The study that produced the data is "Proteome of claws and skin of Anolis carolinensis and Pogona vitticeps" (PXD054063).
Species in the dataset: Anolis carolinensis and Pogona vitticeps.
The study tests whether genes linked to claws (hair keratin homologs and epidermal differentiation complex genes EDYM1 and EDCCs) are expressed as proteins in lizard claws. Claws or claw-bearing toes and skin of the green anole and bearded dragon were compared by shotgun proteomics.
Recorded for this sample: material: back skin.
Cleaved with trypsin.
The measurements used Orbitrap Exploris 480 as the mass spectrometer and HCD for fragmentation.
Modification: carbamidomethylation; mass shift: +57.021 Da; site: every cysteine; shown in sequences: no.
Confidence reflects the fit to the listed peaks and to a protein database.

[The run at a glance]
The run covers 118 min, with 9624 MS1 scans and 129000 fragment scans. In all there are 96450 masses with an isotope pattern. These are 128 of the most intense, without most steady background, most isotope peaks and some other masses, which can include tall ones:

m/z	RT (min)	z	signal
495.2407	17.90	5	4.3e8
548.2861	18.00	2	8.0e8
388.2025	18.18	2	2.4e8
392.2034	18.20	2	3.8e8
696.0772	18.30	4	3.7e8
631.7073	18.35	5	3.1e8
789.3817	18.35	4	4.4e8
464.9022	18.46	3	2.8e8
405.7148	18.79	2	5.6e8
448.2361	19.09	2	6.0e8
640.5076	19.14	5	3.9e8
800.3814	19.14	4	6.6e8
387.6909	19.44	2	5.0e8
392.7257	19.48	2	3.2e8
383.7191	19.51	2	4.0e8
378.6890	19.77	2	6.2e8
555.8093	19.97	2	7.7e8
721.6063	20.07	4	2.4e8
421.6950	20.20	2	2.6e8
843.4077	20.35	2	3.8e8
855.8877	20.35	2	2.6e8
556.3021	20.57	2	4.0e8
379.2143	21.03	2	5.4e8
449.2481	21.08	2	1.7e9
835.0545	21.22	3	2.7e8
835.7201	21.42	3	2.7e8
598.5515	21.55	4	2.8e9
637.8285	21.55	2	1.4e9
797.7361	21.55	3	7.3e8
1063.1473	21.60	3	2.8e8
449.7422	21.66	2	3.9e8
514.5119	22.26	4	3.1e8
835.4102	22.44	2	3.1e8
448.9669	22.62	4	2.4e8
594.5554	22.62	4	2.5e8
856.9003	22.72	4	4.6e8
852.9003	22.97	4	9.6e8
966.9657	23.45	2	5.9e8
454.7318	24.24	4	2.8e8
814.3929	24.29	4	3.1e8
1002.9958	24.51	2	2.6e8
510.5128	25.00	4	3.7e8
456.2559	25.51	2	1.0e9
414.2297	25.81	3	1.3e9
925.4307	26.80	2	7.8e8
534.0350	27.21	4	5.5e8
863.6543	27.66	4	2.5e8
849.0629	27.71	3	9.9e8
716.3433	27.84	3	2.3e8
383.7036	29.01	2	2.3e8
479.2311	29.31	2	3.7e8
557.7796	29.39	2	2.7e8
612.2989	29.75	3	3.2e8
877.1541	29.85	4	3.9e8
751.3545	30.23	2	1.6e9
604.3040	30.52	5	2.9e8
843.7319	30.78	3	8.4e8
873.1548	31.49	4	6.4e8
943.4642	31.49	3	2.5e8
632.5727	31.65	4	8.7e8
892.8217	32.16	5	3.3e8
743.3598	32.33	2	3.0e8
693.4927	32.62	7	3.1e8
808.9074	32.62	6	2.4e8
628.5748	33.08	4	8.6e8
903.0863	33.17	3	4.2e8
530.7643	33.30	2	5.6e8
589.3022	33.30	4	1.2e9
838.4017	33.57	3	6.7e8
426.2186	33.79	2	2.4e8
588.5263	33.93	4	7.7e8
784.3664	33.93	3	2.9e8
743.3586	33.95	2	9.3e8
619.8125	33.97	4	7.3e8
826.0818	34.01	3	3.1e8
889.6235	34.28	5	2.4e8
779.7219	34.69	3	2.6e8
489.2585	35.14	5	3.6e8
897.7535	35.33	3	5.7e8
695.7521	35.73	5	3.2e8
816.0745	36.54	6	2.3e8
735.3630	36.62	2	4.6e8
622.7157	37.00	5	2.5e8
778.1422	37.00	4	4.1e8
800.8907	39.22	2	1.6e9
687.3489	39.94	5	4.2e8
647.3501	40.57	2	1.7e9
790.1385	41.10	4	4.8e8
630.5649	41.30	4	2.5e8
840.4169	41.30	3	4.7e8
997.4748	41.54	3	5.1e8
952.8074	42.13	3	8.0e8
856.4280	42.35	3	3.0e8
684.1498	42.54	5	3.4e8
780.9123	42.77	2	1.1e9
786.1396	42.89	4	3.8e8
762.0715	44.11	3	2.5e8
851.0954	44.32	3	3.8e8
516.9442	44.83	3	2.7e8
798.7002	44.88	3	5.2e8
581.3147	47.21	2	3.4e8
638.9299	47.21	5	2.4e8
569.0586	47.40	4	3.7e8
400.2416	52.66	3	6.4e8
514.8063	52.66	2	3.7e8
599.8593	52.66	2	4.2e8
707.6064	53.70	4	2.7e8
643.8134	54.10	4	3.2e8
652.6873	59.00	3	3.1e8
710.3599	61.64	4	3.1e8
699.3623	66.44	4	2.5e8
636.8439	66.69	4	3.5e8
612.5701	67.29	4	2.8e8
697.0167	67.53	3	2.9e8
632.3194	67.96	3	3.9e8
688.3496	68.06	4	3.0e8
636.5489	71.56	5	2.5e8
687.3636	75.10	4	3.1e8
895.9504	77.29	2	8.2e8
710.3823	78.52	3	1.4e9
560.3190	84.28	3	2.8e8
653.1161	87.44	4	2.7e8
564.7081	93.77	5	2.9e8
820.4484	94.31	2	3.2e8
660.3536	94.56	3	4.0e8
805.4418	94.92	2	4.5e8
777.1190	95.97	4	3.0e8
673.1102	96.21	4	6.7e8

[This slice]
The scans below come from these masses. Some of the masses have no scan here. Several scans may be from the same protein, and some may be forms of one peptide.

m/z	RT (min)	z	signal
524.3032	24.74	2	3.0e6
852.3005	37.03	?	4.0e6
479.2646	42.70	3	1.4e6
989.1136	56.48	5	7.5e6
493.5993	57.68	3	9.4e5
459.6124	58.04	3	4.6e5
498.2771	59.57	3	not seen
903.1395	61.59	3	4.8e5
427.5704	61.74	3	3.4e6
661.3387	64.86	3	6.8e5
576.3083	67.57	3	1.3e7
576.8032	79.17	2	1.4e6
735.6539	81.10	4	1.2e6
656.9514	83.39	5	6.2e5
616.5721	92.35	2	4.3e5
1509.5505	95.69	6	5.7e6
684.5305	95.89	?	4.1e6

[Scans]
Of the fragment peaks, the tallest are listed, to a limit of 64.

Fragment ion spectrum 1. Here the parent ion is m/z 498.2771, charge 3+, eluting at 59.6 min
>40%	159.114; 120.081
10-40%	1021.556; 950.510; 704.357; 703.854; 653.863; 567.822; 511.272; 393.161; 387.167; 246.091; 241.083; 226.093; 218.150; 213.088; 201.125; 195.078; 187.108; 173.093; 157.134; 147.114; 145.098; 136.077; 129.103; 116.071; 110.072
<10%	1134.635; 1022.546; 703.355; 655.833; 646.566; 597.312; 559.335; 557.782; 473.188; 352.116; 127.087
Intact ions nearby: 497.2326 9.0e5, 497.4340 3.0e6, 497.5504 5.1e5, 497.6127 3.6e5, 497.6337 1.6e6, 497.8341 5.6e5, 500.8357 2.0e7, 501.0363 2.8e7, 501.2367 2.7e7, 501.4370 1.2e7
ID: SVTAIADYIRQQK - very strong, 99%
Source protein: Endoplasmic reticulum resident protein 44 (ERP44, A0A6J0UP03)
Peak annotations:
ion	m/z
y1-H2O	129.103
Imm-Y	136.077
y1	147.114
a2	159.114
b2	187.108
y8²⁺	511.272
y4	559.335
y9²⁺	567.822
y11²⁺	653.863
y7	950.510
y8	1021.556
y9	1134.635

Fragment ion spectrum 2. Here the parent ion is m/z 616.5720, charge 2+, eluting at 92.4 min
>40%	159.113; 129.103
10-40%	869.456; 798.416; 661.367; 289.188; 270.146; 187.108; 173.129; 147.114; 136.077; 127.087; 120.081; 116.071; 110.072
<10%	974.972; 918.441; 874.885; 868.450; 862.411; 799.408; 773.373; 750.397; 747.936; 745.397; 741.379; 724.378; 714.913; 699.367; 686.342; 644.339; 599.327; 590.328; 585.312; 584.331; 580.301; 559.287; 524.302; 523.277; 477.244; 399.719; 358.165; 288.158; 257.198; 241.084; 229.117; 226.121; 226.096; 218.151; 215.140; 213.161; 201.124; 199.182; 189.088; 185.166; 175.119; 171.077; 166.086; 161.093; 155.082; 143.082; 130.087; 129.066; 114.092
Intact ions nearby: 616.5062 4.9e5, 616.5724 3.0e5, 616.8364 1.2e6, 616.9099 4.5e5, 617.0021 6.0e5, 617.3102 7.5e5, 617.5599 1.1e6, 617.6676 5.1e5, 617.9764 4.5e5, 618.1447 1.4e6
ID: no peptide assigned

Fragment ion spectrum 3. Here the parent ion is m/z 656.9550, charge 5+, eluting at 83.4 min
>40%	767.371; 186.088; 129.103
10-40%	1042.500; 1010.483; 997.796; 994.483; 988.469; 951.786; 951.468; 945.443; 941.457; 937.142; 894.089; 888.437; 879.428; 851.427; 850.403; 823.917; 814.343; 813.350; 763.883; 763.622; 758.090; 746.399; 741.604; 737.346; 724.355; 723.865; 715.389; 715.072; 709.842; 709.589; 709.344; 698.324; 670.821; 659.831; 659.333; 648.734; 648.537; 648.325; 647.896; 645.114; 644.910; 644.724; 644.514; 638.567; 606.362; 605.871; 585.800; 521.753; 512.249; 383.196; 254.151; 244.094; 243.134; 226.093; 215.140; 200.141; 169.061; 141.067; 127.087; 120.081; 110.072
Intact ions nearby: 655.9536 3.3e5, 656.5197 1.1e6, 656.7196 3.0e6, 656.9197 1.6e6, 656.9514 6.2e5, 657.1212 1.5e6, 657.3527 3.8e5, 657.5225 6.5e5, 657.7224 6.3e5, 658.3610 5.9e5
ID: no peptide assigned

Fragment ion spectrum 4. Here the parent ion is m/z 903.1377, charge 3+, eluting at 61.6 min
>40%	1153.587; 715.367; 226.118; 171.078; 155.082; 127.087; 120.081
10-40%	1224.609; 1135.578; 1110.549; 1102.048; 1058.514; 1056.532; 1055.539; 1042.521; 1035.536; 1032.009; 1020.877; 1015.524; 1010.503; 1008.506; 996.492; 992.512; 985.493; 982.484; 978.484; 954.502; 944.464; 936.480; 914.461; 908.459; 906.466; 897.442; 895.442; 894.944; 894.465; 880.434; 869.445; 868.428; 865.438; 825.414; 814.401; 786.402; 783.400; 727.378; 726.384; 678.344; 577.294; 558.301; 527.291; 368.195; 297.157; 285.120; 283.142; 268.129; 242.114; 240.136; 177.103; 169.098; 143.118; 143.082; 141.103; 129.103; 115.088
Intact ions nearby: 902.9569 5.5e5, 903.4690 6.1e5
ID: LASMPVGGAVAVSAGGSAAPAAGAAPAAAEEK - strong, 90%
Source protein: Large ribosomal subunit protein P2 (RPLP2, A0A6J0T1C2)
Peak annotations:
ion	m/z
y1-H2O	129.103
int(AAP)	240.136
int(PAAG)	297.157
int(PAAGA)	368.195
y13²⁺	577.294
y7	715.367
y8	786.402
y31³⁺	865.438
y21-H2O²⁺	868.428
precursor-NH3³⁺	897.442
y10	914.461
b11-H2O	936.480
b11	954.502
y11	985.493
y12	1056.532
y13-H2O	1135.578
y13	1153.587
y14	1224.609

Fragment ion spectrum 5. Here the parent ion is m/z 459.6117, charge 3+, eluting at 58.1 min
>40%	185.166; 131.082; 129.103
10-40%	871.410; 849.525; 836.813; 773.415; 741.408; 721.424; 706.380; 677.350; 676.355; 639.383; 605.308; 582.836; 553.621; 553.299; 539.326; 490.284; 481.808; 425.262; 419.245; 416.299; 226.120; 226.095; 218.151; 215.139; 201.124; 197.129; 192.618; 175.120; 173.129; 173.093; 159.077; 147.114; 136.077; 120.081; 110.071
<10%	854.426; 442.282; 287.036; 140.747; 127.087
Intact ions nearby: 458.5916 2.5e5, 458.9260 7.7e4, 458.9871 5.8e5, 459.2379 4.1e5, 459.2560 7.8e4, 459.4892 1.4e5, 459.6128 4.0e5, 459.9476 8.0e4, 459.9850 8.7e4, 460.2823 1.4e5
ID: VLSDLKVQLYAK - very strong, 99%
Source protein: Prefoldin subunit 4 (PFDN4, A0A6J0SN59)
Peak annotations:
ion	m/z
y1-H2O	129.103
Imm-Y	136.077
y1	147.114
a2	185.166
y2-NH3	201.124
y2	218.151
y7²⁺	425.262
y8²⁺	481.808
y9²⁺	539.326
y10²⁺	582.836
y11²⁺	639.383
y6	721.424
y7	849.525

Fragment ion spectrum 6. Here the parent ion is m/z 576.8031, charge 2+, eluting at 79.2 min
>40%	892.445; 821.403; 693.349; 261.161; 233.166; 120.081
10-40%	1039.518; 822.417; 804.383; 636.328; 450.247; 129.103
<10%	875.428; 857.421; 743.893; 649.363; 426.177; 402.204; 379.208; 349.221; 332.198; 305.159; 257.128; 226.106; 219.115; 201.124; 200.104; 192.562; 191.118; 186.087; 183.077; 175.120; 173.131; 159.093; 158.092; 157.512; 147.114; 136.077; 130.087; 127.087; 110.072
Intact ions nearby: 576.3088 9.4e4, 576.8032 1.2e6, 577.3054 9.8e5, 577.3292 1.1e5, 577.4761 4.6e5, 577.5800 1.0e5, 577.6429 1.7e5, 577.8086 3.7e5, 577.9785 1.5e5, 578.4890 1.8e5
ID: LFAQGWAGFR - very strong, 99%
Source protein: A-kinase anchor protein 12 isoform X1 (AKAP12, A0A6J0US52)
Peak annotations:
ion	m/z
Imm-F	120.081
y1-NH3	158.092
Imm-W	159.093
y1	175.120
int(QG)	186.087
int(FA-CO)	191.118
int(AQ)	200.104
int(FA)	219.115
a2	233.166
b2	261.161
y2-NH3	305.159
b3	332.198
y3	379.208
y4	450.247
y5	636.328
y6	693.349
y7-NH3	804.383
y7	821.403
y8	892.445
y9	1039.518

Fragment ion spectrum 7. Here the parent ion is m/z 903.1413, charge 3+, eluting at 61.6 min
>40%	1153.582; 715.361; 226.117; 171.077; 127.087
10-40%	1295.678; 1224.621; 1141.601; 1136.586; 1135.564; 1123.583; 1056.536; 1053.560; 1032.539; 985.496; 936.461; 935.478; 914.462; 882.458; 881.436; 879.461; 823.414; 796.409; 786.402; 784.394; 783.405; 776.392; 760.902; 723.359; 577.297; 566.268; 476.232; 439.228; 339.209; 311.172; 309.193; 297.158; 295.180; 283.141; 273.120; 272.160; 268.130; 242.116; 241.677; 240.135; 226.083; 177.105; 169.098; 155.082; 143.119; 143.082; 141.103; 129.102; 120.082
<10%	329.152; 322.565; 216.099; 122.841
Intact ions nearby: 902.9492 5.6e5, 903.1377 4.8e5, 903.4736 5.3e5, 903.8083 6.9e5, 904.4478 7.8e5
Same precursor as scan 4 and at about the same time. Recurring here: scan 4's y7, y8, y10, y11, y12, y13, y13²⁺ and y14.
ID: LASMPVGGAVAVSAGGSAAPAAGAAPAAAEEK - strong, 90%
Source protein: Large ribosomal subunit protein P2 (RPLP2, A0A6J0T1C2)
Peak annotations:
ion	m/z
y1-H2O	129.102
int(SAG)	216.099
int(AAP)	240.135
b3	272.160
int(SAGG)	273.120
int(PAAG)	297.158
int(PVGG)	311.172
int(PAAGAA)	439.228
y4	476.232
y13²⁺	577.297
y7	715.361
b9	784.394
y8	786.402
y10	914.462
y11	985.496
b12	1053.560
y12	1056.536
y13-H2O	1135.564
y13	1153.582
y14	1224.621
y15	1295.678

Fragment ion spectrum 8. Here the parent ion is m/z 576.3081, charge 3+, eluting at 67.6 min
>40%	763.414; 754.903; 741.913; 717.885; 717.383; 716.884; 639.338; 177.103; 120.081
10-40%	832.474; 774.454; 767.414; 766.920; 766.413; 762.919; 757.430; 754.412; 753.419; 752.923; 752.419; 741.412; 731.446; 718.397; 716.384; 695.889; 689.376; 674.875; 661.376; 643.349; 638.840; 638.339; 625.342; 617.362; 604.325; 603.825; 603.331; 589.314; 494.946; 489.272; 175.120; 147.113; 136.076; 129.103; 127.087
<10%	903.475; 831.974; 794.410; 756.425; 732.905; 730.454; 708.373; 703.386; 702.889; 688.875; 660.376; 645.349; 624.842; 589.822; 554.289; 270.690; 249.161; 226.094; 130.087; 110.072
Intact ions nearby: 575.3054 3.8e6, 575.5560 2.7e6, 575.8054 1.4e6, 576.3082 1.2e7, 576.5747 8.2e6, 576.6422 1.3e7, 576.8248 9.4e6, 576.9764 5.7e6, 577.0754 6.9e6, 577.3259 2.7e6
ID: not identified

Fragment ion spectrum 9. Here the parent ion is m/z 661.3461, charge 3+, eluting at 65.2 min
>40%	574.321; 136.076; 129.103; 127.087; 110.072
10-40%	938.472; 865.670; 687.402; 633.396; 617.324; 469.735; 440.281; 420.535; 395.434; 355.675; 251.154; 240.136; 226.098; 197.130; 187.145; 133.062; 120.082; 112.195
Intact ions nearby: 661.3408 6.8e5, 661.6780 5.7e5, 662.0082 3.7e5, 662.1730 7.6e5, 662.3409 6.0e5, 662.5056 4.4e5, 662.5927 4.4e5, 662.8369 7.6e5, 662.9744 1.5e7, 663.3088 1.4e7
ID: IHKLDTDDLDEIEKIAN - strong, 90%
Source protein: RNA helicase (LOC110072622, A0A6J0SPK5)
Peak annotations:
ion	m/z
Imm-H	110.072
y1	133.062
b2	251.154
b8²⁺	469.735
y5	574.321
y6	687.402
b8	938.472

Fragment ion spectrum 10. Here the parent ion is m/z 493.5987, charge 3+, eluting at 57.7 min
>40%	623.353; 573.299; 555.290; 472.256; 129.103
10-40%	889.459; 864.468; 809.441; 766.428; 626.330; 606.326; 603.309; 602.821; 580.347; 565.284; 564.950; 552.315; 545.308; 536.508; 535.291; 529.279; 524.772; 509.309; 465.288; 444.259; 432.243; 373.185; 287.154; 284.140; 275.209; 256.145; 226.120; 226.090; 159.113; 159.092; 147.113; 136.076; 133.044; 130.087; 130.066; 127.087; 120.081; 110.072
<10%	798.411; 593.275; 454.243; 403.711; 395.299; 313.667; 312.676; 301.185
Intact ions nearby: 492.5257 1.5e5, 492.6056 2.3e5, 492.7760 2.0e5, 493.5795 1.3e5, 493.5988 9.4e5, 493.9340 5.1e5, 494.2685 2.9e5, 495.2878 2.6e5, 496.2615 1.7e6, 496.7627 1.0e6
ID: RESVTPWASFK[Carbamyl]K - strong, 85%
Source protein: A-kinase anchor protein 12 isoform X1 (AKAP12, A0A6J0US52)
Peak annotations:
ion	m/z
Imm-F	120.081
y1-H2O	129.103
y1-NH3	130.087
y1	147.113
Imm-W	159.092
int(PW-CO)	256.145
int(PW)	284.140
b5²⁺	287.154
y2-NH3	301.185
b3	373.185
a4	444.259
b4-H2O	454.243
y3	465.288
b4	472.256
y4-NH3	535.291
a5	545.308
y4	552.315
b5-H2O	555.290
b5	573.299
y5-NH3	606.326
y5	623.353
y6	809.441
y7-NH3	889.459

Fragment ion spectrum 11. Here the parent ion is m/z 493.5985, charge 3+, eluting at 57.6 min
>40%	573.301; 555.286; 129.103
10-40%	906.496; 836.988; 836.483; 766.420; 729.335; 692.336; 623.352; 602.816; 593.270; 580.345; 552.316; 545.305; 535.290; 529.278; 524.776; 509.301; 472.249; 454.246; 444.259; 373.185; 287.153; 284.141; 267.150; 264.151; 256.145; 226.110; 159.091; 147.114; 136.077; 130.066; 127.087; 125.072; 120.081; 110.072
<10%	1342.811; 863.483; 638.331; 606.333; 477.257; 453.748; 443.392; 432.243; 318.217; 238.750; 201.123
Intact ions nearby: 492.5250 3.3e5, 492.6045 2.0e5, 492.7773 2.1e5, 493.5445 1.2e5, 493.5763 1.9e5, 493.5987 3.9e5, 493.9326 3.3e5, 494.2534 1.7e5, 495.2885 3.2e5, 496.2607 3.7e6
The same precursor as scan 10 and at about the same time. The peaks in common include scan 10's b3, b4, b5, b5²⁺, y1, y4 and y5.
ID: RESVTPWASFK[Carbamyl]K - strong, 90%
Source protein: A-kinase anchor protein 12 isoform X1 (AKAP12, A0A6J0US52)
Peak annotations:
ion	m/z
Imm-F	120.081
y1-H2O	129.103
y1	147.114
Imm-W	159.091
int(VT)	201.123
int(PW-CO)	256.145
int(PW)	284.141
b5²⁺	287.153
y2	318.217
b3	373.185
a4	444.259
y7²⁺	453.748
b4-H2O	454.246
b4	472.249
y4-NH3	535.290
a5	545.305
y4	552.316
b5-H2O	555.286
b5	573.301
y5-NH3	606.333
y5	623.352
y7	906.496

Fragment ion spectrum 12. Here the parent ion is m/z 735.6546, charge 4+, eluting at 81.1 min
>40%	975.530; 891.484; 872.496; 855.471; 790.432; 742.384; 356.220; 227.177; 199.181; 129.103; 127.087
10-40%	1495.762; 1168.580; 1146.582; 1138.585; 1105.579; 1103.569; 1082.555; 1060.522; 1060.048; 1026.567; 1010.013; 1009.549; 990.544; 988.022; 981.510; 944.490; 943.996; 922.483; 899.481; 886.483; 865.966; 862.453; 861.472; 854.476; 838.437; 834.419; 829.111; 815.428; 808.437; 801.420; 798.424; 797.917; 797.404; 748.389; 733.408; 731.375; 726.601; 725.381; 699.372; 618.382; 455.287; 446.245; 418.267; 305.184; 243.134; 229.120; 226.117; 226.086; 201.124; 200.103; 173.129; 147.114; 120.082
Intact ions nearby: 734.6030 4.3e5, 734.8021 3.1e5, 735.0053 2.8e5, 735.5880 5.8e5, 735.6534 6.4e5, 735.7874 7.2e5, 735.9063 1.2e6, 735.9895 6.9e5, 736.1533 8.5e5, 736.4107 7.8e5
ID: IIEVPVKDDEIKVQDLDVTGDTVLGTK - very strong, 99%
Source protein: A-kinase anchor protein 12 isoform X1 (AKAP12, A0A6J0US52)
Peak annotations:
ion	m/z
y1-H2O	129.103
y1	147.114
a2	199.181
y4-NH3²⁺	201.124
b2	227.177
int(EV)	229.120
int(IE)	243.134
y3	305.184
b3	356.220
y4	418.267
y9²⁺	446.245
b4	455.287
y6	618.382
y14²⁺	731.375
y7	733.408
y8	790.432
y23³⁺	829.111
b15²⁺	861.472
y9	891.484
b17²⁺	975.530
y10	990.544
b9	1009.549
y11	1105.579

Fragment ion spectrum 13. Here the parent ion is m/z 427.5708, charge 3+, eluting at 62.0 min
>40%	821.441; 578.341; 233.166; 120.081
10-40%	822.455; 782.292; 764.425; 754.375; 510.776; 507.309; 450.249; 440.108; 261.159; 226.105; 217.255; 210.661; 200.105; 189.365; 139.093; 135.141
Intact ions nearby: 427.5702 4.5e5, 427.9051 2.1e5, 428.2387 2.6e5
Relative to scan 6, the neutral mass is about 128.10 Da heavier. Recurring here: scan 6's b2. Shifted by that mass: that scan's y3 to 507.309 (y4 here), y4 to 578.341 (y5 here), y5 to 764.425 (y6 here), y6 to 821.441 (y7 here).
ID: LFAQGWAGFRK - very strong, 99%
Source protein: A-kinase anchor protein 12 isoform X1 (AKAP12, A0A6J0US52)
Peak annotations:
ion	m/z
Imm-F	120.081
int(AQ)	200.105
a2	233.166
b2	261.159
y4	507.309
y9²⁺	510.776
y5	578.341
y6	764.425
y7	821.441

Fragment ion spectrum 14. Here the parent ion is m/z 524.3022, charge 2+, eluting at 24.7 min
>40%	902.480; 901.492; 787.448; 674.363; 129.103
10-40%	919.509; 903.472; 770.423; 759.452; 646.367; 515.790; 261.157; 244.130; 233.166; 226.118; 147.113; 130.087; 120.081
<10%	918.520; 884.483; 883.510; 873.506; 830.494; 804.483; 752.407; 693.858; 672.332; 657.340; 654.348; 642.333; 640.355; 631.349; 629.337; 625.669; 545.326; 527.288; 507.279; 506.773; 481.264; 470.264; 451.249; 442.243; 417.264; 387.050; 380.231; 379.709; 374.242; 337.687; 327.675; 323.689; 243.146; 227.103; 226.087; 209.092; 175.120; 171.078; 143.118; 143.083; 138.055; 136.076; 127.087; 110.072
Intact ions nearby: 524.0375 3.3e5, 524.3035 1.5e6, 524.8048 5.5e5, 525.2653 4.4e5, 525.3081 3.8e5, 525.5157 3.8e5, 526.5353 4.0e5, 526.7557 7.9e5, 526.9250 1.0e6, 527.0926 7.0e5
ID: FIRQELNK - very strong, 98%
Source protein: Collagen alpha-1(XVI) chain isoform X1 (COL16A1, A0ABM5ESN4)
Peak annotations:
ion	m/z
Imm-F	120.081
y1-H2O	129.103
y1-NH3	130.087
y1	147.113
a2	233.166
b2-H2O	243.146
y2-NH3	244.130
b2	261.157
b5²⁺	337.687
y3	374.242
b3	417.264
b7-H2O²⁺	442.243
b7²⁺	451.249
precursor-NH3²⁺	515.790
b4	545.326
y5	631.349
a5	646.367
b5-NH3	657.340
b5	674.363
a6	759.452
b6-NH3	770.423
b6	787.448
y7-NH3	883.510
b7	901.492

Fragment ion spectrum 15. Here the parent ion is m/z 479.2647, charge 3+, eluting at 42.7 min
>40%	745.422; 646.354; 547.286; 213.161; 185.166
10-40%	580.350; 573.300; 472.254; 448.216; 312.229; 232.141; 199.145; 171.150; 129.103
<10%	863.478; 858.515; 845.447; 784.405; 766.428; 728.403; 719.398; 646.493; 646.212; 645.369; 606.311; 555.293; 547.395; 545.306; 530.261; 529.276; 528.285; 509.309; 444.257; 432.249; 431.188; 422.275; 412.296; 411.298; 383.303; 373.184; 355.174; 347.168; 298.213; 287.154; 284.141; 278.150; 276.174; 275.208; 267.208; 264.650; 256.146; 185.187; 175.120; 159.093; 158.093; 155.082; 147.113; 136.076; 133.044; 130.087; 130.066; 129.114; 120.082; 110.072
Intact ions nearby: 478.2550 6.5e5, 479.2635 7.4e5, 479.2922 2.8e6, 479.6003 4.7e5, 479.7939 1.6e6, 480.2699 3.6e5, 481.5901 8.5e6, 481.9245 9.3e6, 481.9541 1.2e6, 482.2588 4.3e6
Relative to scan 11, this peptide measures about 43.00 Da lighter. The peaks in common include that scan's b3, b4, b5, b5²⁺ and y1. Shifted by that mass, divided by the ion's charge: that scan's y2 to 275.208, y4 to 509.309, y5 to 580.350, y7 to 863.478, y7²⁺ to 432.249.
ID: RESVTPWASFKK - very strong, 99%
Source protein: A-kinase anchor protein 12 isoform X1 (AKAP12, A0A6J0US52)
Peak annotations:
ion	m/z
Imm-F	120.082
y1-H2O	129.103
a1	129.114
y1-NH3	130.087
y1	147.113
Imm-W	159.093
y2	275.208
b5-H2O²⁺	278.150
b5²⁺	287.154
b3-H2O	355.174
b3	373.184
y3	422.275
y7²⁺	432.249
a4	444.257
b4	472.254
y4	509.309
a5	545.306
b5-H2O	555.293
b5	573.300
y5	580.350
y6	766.428
y7	863.478
Another precursor seems to contribute: VLVVVTDGR, charge 2, m/z 479.29; its peaks: y1 175.120, b2 213.161, y2 232.141, b3 312.229, y3 347.168, b4 411.298, y4 448.216, y5 547.286, y6 646.354, y7 745.422

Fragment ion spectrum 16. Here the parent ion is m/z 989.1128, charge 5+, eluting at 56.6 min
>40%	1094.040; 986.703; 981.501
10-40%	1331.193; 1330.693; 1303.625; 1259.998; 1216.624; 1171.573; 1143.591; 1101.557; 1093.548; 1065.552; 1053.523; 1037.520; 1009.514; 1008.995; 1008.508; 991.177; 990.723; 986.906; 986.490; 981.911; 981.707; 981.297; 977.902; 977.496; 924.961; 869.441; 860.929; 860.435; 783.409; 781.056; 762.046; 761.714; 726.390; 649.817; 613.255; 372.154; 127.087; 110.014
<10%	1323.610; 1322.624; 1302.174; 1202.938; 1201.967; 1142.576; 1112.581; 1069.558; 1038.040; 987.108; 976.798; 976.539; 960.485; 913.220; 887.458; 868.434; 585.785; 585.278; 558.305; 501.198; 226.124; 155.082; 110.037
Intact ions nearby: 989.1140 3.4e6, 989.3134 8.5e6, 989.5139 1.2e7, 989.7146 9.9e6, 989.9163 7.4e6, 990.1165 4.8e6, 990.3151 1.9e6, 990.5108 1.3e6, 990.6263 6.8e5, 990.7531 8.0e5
ID: no peptide assigned

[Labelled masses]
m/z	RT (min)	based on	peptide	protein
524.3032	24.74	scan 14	FIRQELNK	COL16A1
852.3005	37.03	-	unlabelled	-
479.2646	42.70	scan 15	RESVTPWASFKK	AKAP12
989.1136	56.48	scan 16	unlabelled	-
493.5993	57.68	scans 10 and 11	RESVTPWASFK[Carbamyl]K	AKAP12
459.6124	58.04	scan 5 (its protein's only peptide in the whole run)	VLSDLKVQLYAK	PFDN4 (rests on one peptide)
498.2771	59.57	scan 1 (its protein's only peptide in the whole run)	SVTAIADYIRQQK	ERP44 (rests on one peptide)
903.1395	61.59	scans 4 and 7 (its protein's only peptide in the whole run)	LASMPVGGAVAVSAGGSAAPAAGAAPAAAEEK	RPLP2 (rests on one peptide)
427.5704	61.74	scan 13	LFAQGWAGFRK	AKAP12
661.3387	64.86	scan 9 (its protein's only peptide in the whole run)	IHKLDTDDLDEIEKIAN	RNA helicase (A0A6J0SPK5) (rests on one peptide)
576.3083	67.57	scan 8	unlabelled	-
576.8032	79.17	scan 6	LFAQGWAGFR	AKAP12
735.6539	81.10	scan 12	IIEVPVKDDEIKVQDLDVTGDTVLGTK	AKAP12
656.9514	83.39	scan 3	unlabelled	-
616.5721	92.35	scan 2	unlabelled	-
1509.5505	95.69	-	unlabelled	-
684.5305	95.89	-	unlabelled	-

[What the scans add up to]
- Scans 6, 10, 11, 12, 13 and 15: 4 peptides of A-kinase anchor protein 12 isoform X1 (AKAP12, A0A6J0US52). These scans cover residues 284-294, 675-686 and 1386-1412 of its 2463 residues.